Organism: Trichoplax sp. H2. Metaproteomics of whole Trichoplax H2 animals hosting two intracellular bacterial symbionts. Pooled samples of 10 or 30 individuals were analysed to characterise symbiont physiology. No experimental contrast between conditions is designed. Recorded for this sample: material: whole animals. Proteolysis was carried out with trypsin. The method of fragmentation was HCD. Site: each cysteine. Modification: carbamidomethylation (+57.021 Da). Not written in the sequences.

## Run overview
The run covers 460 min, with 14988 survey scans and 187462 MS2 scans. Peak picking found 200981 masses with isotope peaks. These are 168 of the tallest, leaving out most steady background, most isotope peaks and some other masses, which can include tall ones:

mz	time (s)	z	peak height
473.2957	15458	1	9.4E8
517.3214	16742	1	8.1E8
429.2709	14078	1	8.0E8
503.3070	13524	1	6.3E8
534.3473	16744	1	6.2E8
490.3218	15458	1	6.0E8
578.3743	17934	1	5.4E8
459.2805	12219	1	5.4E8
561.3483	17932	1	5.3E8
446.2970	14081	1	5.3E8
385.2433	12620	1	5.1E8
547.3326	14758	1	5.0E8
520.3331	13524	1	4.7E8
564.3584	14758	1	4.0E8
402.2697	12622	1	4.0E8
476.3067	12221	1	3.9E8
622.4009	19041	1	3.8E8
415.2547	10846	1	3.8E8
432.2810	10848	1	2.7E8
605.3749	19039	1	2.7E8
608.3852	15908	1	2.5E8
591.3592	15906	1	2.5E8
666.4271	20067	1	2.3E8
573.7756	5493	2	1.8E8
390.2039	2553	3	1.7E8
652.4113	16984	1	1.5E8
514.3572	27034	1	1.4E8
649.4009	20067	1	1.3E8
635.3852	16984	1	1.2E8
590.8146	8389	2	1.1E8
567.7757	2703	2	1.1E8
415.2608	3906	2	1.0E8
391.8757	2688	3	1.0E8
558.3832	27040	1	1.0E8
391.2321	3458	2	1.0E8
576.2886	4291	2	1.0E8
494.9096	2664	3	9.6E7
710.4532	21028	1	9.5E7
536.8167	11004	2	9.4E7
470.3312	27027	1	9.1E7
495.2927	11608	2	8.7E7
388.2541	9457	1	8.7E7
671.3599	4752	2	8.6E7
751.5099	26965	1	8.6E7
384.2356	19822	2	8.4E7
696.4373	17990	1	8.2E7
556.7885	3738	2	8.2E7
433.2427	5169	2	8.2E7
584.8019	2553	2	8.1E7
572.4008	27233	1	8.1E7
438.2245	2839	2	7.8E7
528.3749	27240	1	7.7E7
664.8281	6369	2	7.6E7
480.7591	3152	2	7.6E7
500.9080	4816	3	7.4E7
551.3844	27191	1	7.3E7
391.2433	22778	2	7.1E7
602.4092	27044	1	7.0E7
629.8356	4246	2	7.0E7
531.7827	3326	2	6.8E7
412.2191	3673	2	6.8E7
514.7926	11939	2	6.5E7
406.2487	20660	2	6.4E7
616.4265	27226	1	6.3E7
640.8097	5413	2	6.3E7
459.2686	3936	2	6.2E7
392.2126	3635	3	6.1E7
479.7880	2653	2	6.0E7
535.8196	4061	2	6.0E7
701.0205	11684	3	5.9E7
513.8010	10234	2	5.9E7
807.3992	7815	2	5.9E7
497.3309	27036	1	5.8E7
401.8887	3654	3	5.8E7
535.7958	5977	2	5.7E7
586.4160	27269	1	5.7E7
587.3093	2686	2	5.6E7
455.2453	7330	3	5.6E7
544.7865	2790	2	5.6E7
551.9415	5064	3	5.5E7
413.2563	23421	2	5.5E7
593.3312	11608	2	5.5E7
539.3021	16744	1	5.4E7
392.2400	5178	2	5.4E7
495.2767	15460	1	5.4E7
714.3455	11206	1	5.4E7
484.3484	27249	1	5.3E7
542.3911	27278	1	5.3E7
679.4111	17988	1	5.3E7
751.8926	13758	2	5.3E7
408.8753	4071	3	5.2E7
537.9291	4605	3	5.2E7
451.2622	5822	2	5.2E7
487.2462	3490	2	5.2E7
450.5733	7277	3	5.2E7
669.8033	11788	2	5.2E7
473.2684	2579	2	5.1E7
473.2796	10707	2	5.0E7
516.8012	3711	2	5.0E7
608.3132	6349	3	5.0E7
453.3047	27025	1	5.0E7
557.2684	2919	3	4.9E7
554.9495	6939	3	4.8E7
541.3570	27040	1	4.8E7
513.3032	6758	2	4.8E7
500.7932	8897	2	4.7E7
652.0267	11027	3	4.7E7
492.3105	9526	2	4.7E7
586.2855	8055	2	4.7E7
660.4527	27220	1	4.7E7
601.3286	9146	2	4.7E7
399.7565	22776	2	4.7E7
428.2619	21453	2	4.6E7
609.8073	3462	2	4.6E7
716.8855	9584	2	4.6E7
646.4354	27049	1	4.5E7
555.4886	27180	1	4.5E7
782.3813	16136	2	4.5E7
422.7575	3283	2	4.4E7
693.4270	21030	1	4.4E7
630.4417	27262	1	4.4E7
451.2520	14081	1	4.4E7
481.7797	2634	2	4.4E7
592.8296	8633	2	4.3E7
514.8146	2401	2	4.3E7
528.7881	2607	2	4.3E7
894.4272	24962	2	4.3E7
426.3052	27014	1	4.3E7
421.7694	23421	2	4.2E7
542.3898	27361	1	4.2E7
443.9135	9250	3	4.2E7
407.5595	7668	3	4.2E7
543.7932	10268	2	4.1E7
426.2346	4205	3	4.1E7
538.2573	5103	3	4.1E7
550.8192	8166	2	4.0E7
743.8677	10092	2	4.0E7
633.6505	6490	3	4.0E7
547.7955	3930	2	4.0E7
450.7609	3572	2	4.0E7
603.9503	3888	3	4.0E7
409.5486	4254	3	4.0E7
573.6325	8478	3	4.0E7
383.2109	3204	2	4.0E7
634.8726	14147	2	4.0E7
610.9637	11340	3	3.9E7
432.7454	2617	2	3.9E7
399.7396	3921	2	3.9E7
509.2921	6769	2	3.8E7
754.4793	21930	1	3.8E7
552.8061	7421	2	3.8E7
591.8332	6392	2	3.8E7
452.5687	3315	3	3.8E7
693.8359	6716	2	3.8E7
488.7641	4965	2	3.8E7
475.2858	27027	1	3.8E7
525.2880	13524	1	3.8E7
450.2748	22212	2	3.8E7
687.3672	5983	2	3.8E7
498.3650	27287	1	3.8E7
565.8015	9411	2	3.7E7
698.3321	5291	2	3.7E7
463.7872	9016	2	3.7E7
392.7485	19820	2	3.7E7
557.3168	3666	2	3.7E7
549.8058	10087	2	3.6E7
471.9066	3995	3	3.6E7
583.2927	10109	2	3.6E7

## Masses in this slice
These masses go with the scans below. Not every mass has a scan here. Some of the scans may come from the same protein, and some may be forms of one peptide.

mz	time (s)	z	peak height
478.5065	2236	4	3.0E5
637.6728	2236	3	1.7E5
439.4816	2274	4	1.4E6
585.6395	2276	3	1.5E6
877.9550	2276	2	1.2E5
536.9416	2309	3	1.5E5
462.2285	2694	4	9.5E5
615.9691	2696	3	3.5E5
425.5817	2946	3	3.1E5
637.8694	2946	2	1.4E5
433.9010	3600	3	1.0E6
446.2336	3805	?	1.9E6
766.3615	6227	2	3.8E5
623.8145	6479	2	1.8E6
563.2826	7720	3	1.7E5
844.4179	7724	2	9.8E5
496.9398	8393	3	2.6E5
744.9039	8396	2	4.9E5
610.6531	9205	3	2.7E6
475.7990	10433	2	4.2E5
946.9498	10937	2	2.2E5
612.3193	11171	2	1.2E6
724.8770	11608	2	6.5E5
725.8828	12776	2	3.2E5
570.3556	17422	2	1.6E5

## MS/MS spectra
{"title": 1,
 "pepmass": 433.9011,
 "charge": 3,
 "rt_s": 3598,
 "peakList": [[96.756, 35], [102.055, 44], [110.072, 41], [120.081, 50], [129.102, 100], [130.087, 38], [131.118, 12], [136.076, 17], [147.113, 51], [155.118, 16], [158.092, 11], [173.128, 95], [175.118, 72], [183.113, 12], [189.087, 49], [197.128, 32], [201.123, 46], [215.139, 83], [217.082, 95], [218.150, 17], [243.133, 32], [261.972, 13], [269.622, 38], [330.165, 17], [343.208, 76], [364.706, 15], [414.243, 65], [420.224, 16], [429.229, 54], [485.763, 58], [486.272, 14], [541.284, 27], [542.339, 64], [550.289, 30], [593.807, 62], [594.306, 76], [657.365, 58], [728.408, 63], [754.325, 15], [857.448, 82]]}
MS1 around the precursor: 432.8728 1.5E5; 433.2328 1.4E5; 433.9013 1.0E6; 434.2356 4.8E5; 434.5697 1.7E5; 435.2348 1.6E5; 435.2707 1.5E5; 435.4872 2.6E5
Assignments: y1 at 175.118, y3 at 343.208, y4 at 414.243, y5 at 542.339, y6 at 657.365, y7 at 728.408, y7++ at 364.706, y8 at 857.448, y8++ at 429.229, y9++ at 485.763, y10++ at 550.289, y11++ at 593.807, b2 at 201.123, b3 at 330.165, y1-NH3 at 158.092, y8-H2O++ at 420.224, y10-H2O++ at 541.284, b2-H2O at 183.113, a2 at 173.128, internal-SE-CO at 189.087, internal-EI-CO at 215.139, internal-SE at 217.082, internal-EI at 243.133, immonium E at 102.055, y11++ isotope at 594.306
Sequence: LSEIEADKAPAR
Estimated probability: 0.99
Protein: ABC transporter domain-containing protein (TRIADDRAFT_27065, B3RZH2, Trichoplax adhaerens)

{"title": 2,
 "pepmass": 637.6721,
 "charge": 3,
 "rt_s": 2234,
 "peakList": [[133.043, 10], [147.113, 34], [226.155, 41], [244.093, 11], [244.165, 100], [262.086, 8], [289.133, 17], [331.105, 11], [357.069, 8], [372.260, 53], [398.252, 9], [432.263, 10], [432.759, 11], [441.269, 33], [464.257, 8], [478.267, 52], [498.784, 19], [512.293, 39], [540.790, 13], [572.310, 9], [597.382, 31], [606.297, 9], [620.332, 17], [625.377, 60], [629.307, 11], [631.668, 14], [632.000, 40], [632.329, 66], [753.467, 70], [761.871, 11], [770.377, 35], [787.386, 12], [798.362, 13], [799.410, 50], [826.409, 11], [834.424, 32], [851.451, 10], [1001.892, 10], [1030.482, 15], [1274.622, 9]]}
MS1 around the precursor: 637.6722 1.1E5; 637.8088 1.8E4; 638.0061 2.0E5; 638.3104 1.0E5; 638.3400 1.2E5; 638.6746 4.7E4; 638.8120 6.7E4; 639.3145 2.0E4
Assignments: y1 at 147.113, y2 at 244.165, y3 at 372.260, y7 at 787.386, y9 at 1030.482, b3 at 398.252, b4 at 512.293, b5 at 625.377, b6 at 753.467, b7++ at 441.269, b8++ at 498.784, b10++ at 620.332, b13++ at 770.377, b14++ at 834.424, y2-H2O at 226.155, b7-H2O++ at 432.263, b7-NH3++ at 432.759, b13-NH3++ at 761.871, a5 at 597.382, p-H2O+++ at 631.668, p-NH3+++ at 632.000, internal-QD at 244.093, p-NH3+++ isotope at 632.329
Sequence: RLQNIKQDQDQGDKPK
Estimated probability: 0.99
Protein: Small integral membrane protein 15 (TRIADDRAFT_60436, B3S875, Trichoplax adhaerens)

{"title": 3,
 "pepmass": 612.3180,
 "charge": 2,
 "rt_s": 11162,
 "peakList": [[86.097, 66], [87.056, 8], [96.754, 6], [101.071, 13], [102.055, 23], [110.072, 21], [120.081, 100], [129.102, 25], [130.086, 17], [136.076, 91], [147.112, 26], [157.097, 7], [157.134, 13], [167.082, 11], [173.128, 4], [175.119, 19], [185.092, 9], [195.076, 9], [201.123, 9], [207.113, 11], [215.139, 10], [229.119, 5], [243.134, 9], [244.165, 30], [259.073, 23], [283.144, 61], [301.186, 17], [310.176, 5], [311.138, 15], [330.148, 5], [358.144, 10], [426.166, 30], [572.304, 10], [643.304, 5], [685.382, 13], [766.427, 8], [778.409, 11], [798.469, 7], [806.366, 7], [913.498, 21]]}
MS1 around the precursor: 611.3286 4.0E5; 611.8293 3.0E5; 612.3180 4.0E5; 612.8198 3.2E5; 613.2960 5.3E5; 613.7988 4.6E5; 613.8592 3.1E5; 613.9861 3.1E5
Assignments: y1 at 147.112, y2 at 244.165, y5 at 572.304, y6 at 685.382, y7 at 798.469, y8 at 913.498, b2 at 311.138, b3 at 426.166, y1-H2O at 129.102, y1-NH3 at 130.086, a2 at 283.144, internal-DL-CO at 201.123, internal-IE-CO at 215.139, internal-DL at 229.119, internal-IE at 243.134, immonium L/I at 86.097, immonium Q at 101.071, immonium E at 102.055, immonium F at 120.081, immonium Y at 136.076
Sequence: FYDLIEAQPK
Estimated probability: 0.99
Protein: Phosphatidylethanolamine N-methyltransferase (TRIADDRAFT_19455, B3RI13, Trichoplax adhaerens)

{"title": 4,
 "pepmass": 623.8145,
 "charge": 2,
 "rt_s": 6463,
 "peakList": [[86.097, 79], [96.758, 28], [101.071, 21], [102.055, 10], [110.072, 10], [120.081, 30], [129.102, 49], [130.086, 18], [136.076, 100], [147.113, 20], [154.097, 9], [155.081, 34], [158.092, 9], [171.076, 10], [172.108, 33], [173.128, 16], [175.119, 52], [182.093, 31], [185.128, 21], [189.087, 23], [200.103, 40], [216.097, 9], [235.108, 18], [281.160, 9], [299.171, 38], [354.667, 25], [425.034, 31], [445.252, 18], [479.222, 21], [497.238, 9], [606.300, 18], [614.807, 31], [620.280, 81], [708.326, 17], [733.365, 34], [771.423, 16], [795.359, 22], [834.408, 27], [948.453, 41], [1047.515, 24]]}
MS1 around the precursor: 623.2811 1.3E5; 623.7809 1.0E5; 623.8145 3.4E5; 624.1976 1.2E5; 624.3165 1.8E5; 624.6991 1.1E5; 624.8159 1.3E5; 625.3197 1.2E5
Assignments: y1 at 175.119, y5 at 620.280, y6 at 733.365, y7 at 834.408, y8 at 948.453, y9 at 1047.515, b2 at 200.103, b3 at 299.171, y1-NH3 at 158.092, b2-H2O at 182.093, b3-H2O at 281.160, b5-NH3 at 497.238, a1 at 101.071, a2 at 172.108, p-H2O++ at 614.807, internal-NT at 216.097, immonium L/I at 86.097
Sequence: QAVNTIGLCDR
Estimated probability: 0.99
Protein: Steroid dehydrogenase (TRIADDRAFT_26050, B3RWI0, Trichoplax adhaerens)

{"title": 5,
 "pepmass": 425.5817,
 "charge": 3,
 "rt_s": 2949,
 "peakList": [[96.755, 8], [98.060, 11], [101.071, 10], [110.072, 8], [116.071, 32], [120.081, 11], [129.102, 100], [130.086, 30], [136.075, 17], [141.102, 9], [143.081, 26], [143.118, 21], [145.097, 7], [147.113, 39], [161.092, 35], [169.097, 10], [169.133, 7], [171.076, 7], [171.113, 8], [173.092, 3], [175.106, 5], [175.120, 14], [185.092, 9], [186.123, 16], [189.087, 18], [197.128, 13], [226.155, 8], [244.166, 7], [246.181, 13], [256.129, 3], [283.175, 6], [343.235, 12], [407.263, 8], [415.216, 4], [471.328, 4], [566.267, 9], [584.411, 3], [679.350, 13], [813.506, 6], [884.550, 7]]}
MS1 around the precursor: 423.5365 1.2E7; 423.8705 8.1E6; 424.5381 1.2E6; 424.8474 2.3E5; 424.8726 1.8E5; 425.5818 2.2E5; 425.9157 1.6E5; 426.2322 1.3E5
Assignments: y1 at 147.113, y2 at 246.181, y3 at 343.235, y4 at 471.328, y5 at 584.411, y7 at 813.506, y7++ at 407.263, y8 at 884.550, b2 at 189.087, y1-H2O at 129.102, y1-NH3 at 130.086, b2-H2O at 171.076, a2 at 161.092, immonium Q at 101.071
Sequence: TSTTATQIKPVK
Estimated probability: 0.99
Protein: RAVE complex protein Rav1 C-terminal domain-containing protein (TRIADDRAFT_54433, B3RS08, Trichoplax adhaerens)

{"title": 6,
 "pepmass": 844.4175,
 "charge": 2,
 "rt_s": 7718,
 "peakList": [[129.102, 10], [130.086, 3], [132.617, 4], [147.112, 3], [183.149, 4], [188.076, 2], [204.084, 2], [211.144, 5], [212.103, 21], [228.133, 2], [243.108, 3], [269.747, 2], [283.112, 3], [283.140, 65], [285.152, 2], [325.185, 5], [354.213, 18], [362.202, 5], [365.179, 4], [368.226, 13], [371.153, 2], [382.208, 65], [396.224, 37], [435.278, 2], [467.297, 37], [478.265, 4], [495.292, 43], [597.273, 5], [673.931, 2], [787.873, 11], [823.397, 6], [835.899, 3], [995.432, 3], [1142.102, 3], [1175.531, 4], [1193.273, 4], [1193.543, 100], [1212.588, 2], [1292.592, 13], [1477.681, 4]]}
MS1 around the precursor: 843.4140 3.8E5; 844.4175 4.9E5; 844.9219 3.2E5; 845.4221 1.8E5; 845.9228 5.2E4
Assignments: y1 at 147.112, y3 at 362.202, y7 at 823.397, y9 at 995.432, y11 at 1193.543, y11++ at 597.273, y12 at 1292.592, y14 at 1477.681, y15++ at 787.873, b2 at 211.144, b3 at 325.185, b4 at 396.224, b5 at 495.292, y1-H2O at 129.102, y1-NH3 at 130.086, y11-H2O at 1175.531, b5-NH3 at 478.265, a2 at 183.149, a4 at 368.226, a5 at 467.297, p-NH3++ at 835.899, internal-PN at 212.103, internal-PNA at 283.140, internal-NAV at 285.152, internal-PTGD at 371.153, internal-PNAV at 382.208
Sequence: IPNAVPTGDSCTLSQK
Estimated probability: 0.99
Protein: RAVE complex protein Rav1 C-terminal domain-containing protein (TRIADDRAFT_54433, B3RS08, Trichoplax adhaerens)

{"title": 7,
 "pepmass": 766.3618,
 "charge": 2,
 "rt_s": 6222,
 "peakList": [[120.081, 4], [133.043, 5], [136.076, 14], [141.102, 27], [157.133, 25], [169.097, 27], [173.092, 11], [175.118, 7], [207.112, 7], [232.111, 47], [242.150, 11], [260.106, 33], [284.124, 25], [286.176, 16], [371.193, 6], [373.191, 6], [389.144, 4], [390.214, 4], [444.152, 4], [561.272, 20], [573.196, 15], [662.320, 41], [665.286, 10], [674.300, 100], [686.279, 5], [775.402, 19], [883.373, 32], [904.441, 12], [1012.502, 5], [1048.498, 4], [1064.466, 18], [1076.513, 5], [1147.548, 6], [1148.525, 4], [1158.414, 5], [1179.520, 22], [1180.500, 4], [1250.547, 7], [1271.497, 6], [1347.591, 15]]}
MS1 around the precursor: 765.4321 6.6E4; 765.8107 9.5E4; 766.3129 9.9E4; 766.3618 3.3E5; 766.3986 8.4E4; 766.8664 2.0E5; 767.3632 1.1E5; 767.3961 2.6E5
Assignments: y1 at 175.118, y5 at 561.272, y6 at 662.320, y7 at 775.402, y8 at 904.441, y9 at 1064.466, y11 at 1250.547, y12 at 1347.591, y12++ at 674.300, a2 at 157.133, internal-PA-CO at 141.102, internal-PA at 169.097, internal-PAD at 284.124, internal-PADC at 444.152, internal-PADCE at 573.196, internal-PADCEI at 686.279, immonium C(cam) at 133.043
Sequence: ALPADCEITGNTNR
Estimated probability: 0.99
Protein: RAVE complex protein Rav1 C-terminal domain-containing protein (TRIADDRAFT_54433, B3RS08, Trichoplax adhaerens)

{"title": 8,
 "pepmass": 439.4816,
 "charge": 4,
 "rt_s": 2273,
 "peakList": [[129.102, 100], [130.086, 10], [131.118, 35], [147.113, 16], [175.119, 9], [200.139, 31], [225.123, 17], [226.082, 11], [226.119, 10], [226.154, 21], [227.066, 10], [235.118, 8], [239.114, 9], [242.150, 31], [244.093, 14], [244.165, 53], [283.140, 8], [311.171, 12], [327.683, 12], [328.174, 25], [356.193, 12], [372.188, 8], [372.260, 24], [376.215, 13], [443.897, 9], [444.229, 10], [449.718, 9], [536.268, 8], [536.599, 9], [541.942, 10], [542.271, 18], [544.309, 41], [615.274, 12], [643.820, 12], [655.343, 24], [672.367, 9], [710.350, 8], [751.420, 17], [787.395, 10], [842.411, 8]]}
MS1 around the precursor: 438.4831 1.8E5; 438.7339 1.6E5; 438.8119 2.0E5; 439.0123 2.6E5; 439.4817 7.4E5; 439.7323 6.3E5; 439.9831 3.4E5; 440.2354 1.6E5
Compared with scan 2, this peptide measures about 156.10 Da lighter. Recurring here: that scan's y1, y2, y3 and y7. Shifted by that mass, divided by the ion's charge: scan 2's b3 to 242.150 (b2 here), b4 to 356.193 (b3 here), b10++ to 542.271 (b9++ here).
Assignments: y1 at 147.113, y2 at 244.165, y3 at 372.260, y5 at 544.309, y6 at 672.367, y7 at 787.395, y11++ at 643.820, b2 at 242.150, b3 at 356.193, b9++ at 542.271, y1-H2O at 129.102, y1-NH3 at 130.086, y2-H2O at 226.154, y6-NH3 at 655.343, y6-H2O++ at 327.683, y6-NH3++ at 328.174, y8-NH3++ at 449.718, b2-NH3 at 225.123, internal-QD at 244.093, internal-KQD at 372.188
Sequence: LQNIKQDQDQGDKPK
Estimated probability: 0.99
Protein: Small integral membrane protein 15 (TRIADDRAFT_60436, B3S875, Trichoplax adhaerens)

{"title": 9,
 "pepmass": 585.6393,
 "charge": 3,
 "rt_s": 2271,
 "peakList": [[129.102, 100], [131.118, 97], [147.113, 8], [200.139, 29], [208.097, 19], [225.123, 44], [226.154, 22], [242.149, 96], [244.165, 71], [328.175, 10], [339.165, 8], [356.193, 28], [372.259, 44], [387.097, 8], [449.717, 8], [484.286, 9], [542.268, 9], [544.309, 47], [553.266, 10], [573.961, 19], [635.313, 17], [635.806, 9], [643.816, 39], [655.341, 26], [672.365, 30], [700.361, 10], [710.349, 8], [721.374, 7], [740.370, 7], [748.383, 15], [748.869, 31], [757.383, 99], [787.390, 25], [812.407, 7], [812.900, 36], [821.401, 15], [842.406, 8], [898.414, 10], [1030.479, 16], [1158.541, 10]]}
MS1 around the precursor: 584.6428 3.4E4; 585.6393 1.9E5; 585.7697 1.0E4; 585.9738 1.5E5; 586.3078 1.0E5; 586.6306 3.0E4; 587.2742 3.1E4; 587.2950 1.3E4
Same neutral mass as scan 8, in a different charge state and at about the same time. Shared peaks include scan 8's b9++, y1, y2, y3, y5, y6, y7 and y11++.
Assignments: y1 at 147.113, y2 at 244.165, y3 at 372.259, y5 at 544.309, y6 at 672.365, y7 at 787.390, y9 at 1030.479, y10 at 1158.541, y11++ at 643.816, y12++ at 700.361, y13++ at 757.383, y14++ at 821.401, b2 at 242.149, b3 at 356.193, b9++ at 542.268, y1-H2O at 129.102, y2-H2O at 226.154, y6-NH3 at 655.341, y6-NH3++ at 328.175, y8-NH3 at 898.414, y8-NH3++ at 449.717, y11-NH3++ at 635.313, y13-H2O++ at 748.383, y13-NH3++ at 748.869, y14-H2O++ at 812.407, y14-NH3++ at 812.900, b2-NH3 at 225.123, b3-NH3 at 339.165, internal-QNIK at 484.286
Sequence: LQNIKQDQDQGDKPK
Estimated probability: 0.99
Protein: Small integral membrane protein 15 (TRIADDRAFT_60436, B3S875, Trichoplax adhaerens)

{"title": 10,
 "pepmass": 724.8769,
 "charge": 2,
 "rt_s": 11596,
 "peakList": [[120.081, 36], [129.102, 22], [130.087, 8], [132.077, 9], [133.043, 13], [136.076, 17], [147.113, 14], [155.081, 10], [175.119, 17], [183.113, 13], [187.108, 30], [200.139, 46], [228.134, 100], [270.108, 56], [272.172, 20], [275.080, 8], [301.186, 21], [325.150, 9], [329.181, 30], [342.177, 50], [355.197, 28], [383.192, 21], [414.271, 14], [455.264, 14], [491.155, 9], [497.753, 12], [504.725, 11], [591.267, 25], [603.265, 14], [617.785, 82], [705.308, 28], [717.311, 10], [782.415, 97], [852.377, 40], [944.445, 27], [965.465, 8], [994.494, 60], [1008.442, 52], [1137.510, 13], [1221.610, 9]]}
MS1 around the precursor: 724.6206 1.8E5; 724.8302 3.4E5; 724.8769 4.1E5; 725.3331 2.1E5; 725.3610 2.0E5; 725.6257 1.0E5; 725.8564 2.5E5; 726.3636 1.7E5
Assignments: y1 at 175.119, y2 at 272.172, y7 at 782.415, y9 at 994.494, y9++ at 497.753, b2 at 228.134, b3 at 342.177, b4 at 455.264, b3-NH3 at 325.150, a2 at 200.139, internal-PG at 155.081, internal-DPG at 270.108, internal-DPGL at 383.192
Sequence: NLNLPDPGLNEPR
Estimated probability: 0.99
Protein: CCR4-NOT transcription complex subunit 9 (TRIADDRAFT_50081, B3RT54, Trichoplax adhaerens)
Apparently also in the isolation window: DVPGDIFNGACQR (2+, m/z 724.83): y5 at 591.267, y6 at 705.308, y7 at 852.377, y8 at 965.465, y10 at 1137.510

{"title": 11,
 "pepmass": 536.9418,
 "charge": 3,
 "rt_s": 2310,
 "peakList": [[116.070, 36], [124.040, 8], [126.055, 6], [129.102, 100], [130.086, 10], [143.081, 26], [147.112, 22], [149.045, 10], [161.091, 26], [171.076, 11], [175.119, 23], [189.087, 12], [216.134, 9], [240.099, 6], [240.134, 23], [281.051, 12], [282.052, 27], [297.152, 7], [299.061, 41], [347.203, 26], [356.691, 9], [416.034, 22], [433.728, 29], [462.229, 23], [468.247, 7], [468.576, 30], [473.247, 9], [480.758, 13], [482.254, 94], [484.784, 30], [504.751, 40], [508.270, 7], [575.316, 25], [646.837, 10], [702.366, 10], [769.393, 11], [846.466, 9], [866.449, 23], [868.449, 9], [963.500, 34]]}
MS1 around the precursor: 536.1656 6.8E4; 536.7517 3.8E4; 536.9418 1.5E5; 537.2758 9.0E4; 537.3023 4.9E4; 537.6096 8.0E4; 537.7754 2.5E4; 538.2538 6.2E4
Assignments: y1 at 175.119, y3 at 347.203, y4 at 462.229, y5 at 575.316, y6++ at 356.691, y7 at 769.393, y8 at 866.449, y8++ at 433.728, y9 at 963.500, y9++ at 482.254, y12++ at 646.837, b2 at 189.087, y9-H2O++ at 473.247, b2-H2O at 171.076, a2 at 161.091, internal-SK at 216.134
Sequence: STQNSKPPGHIDTAR
Estimated probability: 0.99
Protein: RAVE complex protein Rav1 C-terminal domain-containing protein (TRIADDRAFT_54433, B3RS08, Trichoplax adhaerens)

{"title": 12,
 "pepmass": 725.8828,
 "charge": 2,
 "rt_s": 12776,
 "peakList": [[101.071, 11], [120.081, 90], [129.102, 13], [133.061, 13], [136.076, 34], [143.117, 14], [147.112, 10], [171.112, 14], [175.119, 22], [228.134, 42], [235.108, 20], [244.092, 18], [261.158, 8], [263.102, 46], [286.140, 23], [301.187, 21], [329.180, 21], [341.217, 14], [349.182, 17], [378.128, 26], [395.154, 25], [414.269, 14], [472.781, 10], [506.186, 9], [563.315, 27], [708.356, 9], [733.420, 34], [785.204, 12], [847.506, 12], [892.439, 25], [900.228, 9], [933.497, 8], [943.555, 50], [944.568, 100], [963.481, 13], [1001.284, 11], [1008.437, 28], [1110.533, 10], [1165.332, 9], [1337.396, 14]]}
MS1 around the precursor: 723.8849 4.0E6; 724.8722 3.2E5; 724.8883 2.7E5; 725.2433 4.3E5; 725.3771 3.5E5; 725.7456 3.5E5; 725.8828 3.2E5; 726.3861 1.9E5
Assignments: y1 at 147.112, y6 at 708.356, y8 at 892.439, y9 at 963.481, y10 at 1110.533, b2 at 228.134, b3 at 341.217, y1-H2O at 129.102, immonium F at 120.081, immonium Y at 136.076
Sequence: INLFAPSPETYAK
Estimated probability: 0.99
Protein: Steroid dehydrogenase (TRIADDRAFT_26050, B3RWI0, Trichoplax adhaerens)
Apparently also in the isolation window: FDDQPLGITISSR (2+, m/z 724.87): y1 at 175.119, b2 at 263.102, y3 at 349.182, b3 at 378.128, b4 at 506.186, y5 at 563.315, y7 at 733.420, y9 at 943.555

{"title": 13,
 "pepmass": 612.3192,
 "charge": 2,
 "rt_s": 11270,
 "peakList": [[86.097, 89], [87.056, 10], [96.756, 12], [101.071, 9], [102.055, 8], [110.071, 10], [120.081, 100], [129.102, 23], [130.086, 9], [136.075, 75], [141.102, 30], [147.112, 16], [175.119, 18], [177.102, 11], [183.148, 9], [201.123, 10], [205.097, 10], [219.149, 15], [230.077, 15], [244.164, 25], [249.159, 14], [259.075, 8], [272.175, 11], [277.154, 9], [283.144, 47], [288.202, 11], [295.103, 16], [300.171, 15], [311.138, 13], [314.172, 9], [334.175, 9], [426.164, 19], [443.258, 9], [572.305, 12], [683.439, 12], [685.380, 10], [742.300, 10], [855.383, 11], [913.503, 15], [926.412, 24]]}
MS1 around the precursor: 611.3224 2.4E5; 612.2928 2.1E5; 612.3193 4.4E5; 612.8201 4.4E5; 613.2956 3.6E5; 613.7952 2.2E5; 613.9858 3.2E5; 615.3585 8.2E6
Same precursor as scan 3, but 2 min later. The peaks in common include that scan's b2, b3, y1, y2, y5, y6 and y8.
Assignments: y1 at 147.112, y2 at 244.164, y4 at 443.258, y5 at 572.305, y6 at 685.380, y8 at 913.503, b2 at 311.138, b3 at 426.164, y1-H2O at 129.102, y1-NH3 at 130.086, a2 at 283.144, internal-IEA at 314.172, immonium L/I at 86.097, immonium Q at 101.071, immonium E at 102.055, immonium F at 120.081, immonium Y at 136.075
Sequence: FYDLIEAQPK
Estimated probability: 0.99
Protein: Phosphatidylethanolamine N-methyltransferase (TRIADDRAFT_19455, B3RI13, Trichoplax adhaerens)

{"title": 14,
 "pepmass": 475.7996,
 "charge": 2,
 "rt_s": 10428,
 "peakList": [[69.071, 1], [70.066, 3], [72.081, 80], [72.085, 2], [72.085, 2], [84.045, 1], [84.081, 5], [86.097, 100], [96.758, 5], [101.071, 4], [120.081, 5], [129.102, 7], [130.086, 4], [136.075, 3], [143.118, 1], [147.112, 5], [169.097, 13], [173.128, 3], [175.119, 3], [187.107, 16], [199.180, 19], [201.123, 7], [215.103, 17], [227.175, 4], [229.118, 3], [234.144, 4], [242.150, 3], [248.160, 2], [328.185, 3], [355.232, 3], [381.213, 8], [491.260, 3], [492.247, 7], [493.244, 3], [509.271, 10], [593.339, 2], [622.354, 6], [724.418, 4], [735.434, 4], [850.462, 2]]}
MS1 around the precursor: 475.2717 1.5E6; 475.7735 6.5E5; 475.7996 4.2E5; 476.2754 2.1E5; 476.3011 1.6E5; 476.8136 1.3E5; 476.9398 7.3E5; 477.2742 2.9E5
Assignments: y1 at 147.112, y2 at 248.160, y6 at 724.418, b2 at 227.175, y1-H2O at 129.102, y1-NH3 at 130.086, a2 at 199.180, immonium K-NH3 at 84.081, immonium L/I at 86.097, immonium Y at 136.075
Sequence: IISILYTK
Estimated probability: 0.90
Protein: Uncharacterized protein (TRIADDRAFT_54666, B3RSN2, Trichoplax adhaerens)
Apparently also in the isolation window: VDLIQFSK (2+, m/z 475.27): b2 at 215.103, y2 at 234.144, b3 at 328.185, y3 at 381.213, y4 at 509.271, y5 at 622.354, y7 at 850.462

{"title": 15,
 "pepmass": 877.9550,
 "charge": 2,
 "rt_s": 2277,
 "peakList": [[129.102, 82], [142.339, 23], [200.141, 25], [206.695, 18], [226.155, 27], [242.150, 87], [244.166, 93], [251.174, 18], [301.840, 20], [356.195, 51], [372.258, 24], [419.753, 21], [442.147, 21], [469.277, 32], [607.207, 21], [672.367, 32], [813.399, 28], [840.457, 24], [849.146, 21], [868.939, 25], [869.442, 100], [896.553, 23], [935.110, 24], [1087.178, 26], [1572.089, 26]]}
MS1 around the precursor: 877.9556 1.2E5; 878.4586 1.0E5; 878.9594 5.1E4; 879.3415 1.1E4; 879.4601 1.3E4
The same neutral mass as scan 9, in a different charge state and at about the same time. Recurring here: scan 9's b2, b3, y2, y3 and y6.
Assignments: y2 at 244.166, y3 at 372.258, y6 at 672.367, b2 at 242.150, b3 at 356.195, b4 at 469.277, b7 at 840.457, y1-H2O at 129.102, y2-H2O at 226.155, p-NH3++ at 869.442
Sequence: LQNIKQDQDQGDKPK
Estimated probability: 0.99
Protein: Small integral membrane protein 15 (TRIADDRAFT_60436, B3S875, Trichoplax adhaerens)

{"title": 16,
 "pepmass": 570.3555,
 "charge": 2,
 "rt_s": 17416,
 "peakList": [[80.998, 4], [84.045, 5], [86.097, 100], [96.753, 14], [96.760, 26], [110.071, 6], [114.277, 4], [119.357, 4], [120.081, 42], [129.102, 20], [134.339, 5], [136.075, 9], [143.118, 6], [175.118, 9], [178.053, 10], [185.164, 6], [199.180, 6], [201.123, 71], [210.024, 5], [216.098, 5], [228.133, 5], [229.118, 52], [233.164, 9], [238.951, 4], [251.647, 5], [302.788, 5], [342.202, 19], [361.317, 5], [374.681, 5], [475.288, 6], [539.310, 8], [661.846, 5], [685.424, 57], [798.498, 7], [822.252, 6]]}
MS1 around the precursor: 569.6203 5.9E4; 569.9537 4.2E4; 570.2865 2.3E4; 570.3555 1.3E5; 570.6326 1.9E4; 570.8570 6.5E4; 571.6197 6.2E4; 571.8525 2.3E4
Assignments: y4 at 475.288, y6 at 685.424, b2 at 229.118, b3 at 342.202, y1-H2O at 129.102, a2 at 201.123, internal-SQ at 216.098, immonium Q-NH3 at 84.045, immonium L/I at 86.097
Sequence: DILLPLSQLK
Estimated probability: 0.90
Protein: RAVE complex protein Rav1 C-terminal domain-containing protein (TRIADDRAFT_54433, B3RS08, Trichoplax adhaerens)

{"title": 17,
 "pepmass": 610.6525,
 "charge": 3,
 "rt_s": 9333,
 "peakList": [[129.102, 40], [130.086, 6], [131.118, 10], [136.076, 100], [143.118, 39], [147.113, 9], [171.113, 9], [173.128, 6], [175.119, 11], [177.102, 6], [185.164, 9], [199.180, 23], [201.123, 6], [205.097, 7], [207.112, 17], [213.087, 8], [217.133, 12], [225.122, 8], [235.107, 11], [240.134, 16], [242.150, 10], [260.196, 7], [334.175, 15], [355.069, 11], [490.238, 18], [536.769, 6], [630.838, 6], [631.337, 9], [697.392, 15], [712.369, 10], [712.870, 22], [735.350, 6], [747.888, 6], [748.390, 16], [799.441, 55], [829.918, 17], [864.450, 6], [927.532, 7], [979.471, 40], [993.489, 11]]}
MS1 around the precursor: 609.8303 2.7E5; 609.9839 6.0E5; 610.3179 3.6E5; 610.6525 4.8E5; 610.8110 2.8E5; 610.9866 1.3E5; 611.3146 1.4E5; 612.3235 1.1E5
Assignments: none made
Sequence: unidentified

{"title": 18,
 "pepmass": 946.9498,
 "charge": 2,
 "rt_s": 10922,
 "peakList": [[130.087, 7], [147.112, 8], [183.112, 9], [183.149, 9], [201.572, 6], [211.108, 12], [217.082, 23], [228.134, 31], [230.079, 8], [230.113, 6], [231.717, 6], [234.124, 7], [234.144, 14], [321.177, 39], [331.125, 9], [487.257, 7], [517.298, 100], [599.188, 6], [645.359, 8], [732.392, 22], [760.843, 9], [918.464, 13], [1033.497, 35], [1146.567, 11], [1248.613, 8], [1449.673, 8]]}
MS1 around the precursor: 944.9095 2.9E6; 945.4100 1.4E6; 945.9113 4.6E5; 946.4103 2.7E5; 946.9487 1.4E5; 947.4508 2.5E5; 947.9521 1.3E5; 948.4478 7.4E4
Assignments: y1 at 147.112, y2 at 234.144, y3 at 321.177, y5 at 517.298, y6 at 645.359, y7 at 732.392, y8 at 918.464, y9 at 1033.497, y10 at 1146.567, y13 at 1449.673, b2 at 228.134, y1-NH3 at 130.087, b2-NH3 at 211.108, internal-DT at 217.082, internal-ND at 230.079, internal-NDT at 331.125
Sequence: INDTSDTLDWSQPVSSK
Estimated probability: 0.99
Protein: RAVE complex protein Rav1 C-terminal domain-containing protein (TRIADDRAFT_54433, B3RS08, Trichoplax adhaerens)

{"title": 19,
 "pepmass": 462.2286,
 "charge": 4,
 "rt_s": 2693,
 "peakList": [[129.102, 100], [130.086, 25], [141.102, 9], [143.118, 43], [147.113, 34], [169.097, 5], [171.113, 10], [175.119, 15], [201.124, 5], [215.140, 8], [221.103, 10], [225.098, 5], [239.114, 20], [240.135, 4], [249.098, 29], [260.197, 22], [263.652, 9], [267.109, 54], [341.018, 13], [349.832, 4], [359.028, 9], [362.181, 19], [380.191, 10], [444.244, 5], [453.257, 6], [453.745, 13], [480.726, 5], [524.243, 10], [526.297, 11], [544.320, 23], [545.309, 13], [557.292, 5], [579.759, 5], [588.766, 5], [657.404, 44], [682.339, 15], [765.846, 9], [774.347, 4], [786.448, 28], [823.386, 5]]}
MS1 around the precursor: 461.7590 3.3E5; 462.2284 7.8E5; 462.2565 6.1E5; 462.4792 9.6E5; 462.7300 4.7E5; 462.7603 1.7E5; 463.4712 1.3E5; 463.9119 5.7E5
Assignments: y1 at 147.113, y2 at 260.197, y4 at 526.297, y4++ at 263.652, y6 at 823.386, y7++ at 480.726, y8++ at 524.243, y8+++ at 349.832, y9++ at 588.766, y12++ at 774.347, b2 at 171.113, b5 at 557.292, y1-H2O at 129.102, y1-NH3 at 130.086, y9-H2O++ at 579.759, b3-H2O++ at 141.102, a2 at 143.118
Sequence: AVKEELESHCHHEIK
Estimated probability: 0.99
Protein: Steroid dehydrogenase (TRIADDRAFT_26050, B3RWI0, Trichoplax adhaerens)
Apparently also in the isolation window: HEIGAAAVR (2+, m/z 462.26): y1 at 175.119, b2 at 267.109, b3 at 380.191, y6 at 544.320, y7 at 657.404, y8 at 786.448

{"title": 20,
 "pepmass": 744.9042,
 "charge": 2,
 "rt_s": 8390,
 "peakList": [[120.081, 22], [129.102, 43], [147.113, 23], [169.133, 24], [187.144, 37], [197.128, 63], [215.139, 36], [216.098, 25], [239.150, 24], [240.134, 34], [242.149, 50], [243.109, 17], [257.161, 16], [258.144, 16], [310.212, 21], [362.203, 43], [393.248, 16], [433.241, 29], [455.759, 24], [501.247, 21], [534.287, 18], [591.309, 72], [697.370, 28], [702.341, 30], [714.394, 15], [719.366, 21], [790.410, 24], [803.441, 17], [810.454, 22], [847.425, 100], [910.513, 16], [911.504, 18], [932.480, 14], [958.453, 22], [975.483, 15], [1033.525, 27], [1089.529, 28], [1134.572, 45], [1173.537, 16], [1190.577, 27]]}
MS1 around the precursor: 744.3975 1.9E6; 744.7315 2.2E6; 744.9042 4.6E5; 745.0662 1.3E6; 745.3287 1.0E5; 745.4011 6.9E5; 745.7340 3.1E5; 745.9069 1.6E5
Assignments: y7 at 803.441, y8 at 932.480, y9 at 1033.525, y10 at 1134.572, b3 at 242.149
Sequence: AAVITTESNVTNLR
Estimated probability: 0.90
Protein: RAVE complex protein Rav1 C-terminal domain-containing protein (TRIADDRAFT_54433, B3RS08, Trichoplax adhaerens)
Apparently also in the isolation window: QKNFPVITITNQGAQGTASQK (3+, m/z 744.40): y1 at 147.113, b2 at 257.161, y3 at 362.203, y4 at 433.241, y5 at 534.287, y6 at 591.309, b6 at 714.394, y7 at 719.366, y9 at 847.425, y10 at 975.483, y11 at 1089.529, y12 at 1190.577

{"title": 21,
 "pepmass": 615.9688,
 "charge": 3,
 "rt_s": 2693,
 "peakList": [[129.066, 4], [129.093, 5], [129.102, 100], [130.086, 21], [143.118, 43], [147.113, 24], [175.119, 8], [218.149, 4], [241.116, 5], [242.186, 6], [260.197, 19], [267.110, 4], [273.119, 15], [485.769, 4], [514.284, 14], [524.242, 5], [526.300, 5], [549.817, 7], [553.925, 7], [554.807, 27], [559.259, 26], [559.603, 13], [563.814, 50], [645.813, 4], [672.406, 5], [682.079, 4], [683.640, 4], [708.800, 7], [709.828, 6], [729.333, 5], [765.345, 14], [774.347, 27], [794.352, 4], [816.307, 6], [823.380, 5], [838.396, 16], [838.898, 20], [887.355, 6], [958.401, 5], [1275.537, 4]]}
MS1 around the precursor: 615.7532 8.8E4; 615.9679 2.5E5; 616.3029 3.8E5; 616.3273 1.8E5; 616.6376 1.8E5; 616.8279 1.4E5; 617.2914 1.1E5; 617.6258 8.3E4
Same neutral mass as scan 19, in a different charge state and at about the same time. The peaks in common include that scan's y1, y2, y4, y6, y8++ and y12++.
Assignments: y1 at 147.113, y2 at 260.197, y4 at 526.300, y6 at 823.380, y8++ at 524.242, y11++ at 709.828, y12++ at 774.347, y13++ at 838.396, b12++ at 729.333, y1-H2O at 129.102, y1-NH3 at 130.086, y2-H2O at 242.186, y12-H2O++ at 765.345, a2 at 143.118, y13++ isotope at 838.898
Sequence: AVKEELESHCHHEIK
Estimated probability: 0.99
Protein: Steroid dehydrogenase (TRIADDRAFT_26050, B3RWI0, Trichoplax adhaerens)

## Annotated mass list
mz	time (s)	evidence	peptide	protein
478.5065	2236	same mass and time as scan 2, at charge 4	RLQNIKQDQDQGDKPK	Small integral membrane protein 15 (B3S875)
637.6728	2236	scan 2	RLQNIKQDQDQGDKPK	Small integral membrane protein 15 (B3S875)
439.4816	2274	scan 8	LQNIKQDQDQGDKPK	Small integral membrane protein 15 (B3S875)
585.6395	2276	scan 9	LQNIKQDQDQGDKPK	Small integral membrane protein 15 (B3S875)
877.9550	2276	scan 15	LQNIKQDQDQGDKPK	Small integral membrane protein 15 (B3S875)
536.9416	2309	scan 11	STQNSKPPGHIDTAR	RAVE complex protein Rav1 C-terminal domain-containing protein (B3RS08)
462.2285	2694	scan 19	AVKEELESHCHHEIK	Steroid dehydrogenase (B3RWI0)
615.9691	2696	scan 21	AVKEELESHCHHEIK	Steroid dehydrogenase (B3RWI0)
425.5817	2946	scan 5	TSTTATQIKPVK	RAVE complex protein Rav1 C-terminal domain-containing protein (B3RS08)
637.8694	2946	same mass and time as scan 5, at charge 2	TSTTATQIKPVK	RAVE complex protein Rav1 C-terminal domain-containing protein (B3RS08)
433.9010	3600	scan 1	LSEIEADKAPAR	ABC transporter domain-containing protein (B3RZH2)
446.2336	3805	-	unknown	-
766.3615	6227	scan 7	ALPADCEITGNTNR	RAVE complex protein Rav1 C-terminal domain-containing protein (B3RS08)
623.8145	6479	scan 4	QAVNTIGLCDR	Steroid dehydrogenase (B3RWI0)
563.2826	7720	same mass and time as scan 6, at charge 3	IPNAVPTGDSCTLSQK	RAVE complex protein Rav1 C-terminal domain-containing protein (B3RS08)
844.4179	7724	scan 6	IPNAVPTGDSCTLSQK	RAVE complex protein Rav1 C-terminal domain-containing protein (B3RS08)
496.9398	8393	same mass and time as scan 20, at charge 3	AAVITTESNVTNLR	RAVE complex protein Rav1 C-terminal domain-containing protein (B3RS08)
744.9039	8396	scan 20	AAVITTESNVTNLR	RAVE complex protein Rav1 C-terminal domain-containing protein (B3RS08)
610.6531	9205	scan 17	unknown	-
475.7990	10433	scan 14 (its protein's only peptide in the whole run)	IISILYTK	Uncharacterized protein (B3RSN2) (rests on one peptide)
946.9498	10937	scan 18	INDTSDTLDWSQPVSSK	RAVE complex protein Rav1 C-terminal domain-containing protein (B3RS08)
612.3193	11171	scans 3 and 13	FYDLIEAQPK	Phosphatidylethanolamine N-methyltransferase (B3RI13)
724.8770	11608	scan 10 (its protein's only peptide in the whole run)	NLNLPDPGLNEPR	CCR4-NOT transcription complex subunit 9 (B3RT54) (rests on one peptide)
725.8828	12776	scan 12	INLFAPSPETYAK	Steroid dehydrogenase (B3RWI0)
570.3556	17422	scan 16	DILLPLSQLK	RAVE complex protein Rav1 C-terminal domain-containing protein (B3RS08)

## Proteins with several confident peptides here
- Scans 2, 8, 9 and 15: 2 peptides of Small integral membrane protein 15 (TRIADDRAFT_60436, B3S875, Trichoplax adhaerens). These scans cover residues 94-109 of its 144 residues.
- Scans 4, 12, 19 and 21: 3 peptides of Steroid dehydrogenase (TRIADDRAFT_26050, B3RWI0, Trichoplax adhaerens). These scans cover residues 84-98 and 239-262 of its 307 residues.
- Scans 5, 6, 7, 11, 16, 18 and 20: 7 peptides of RAVE complex protein Rav1 C-terminal domain-containing protein (TRIADDRAFT_54433, B3RS08, Trichoplax adhaerens). These scans cover residues 105-118, 521-536, 1199-1210, 2062-2078, 2149-2162, 2327-2336 and 2490-2504 of its 3147 residues.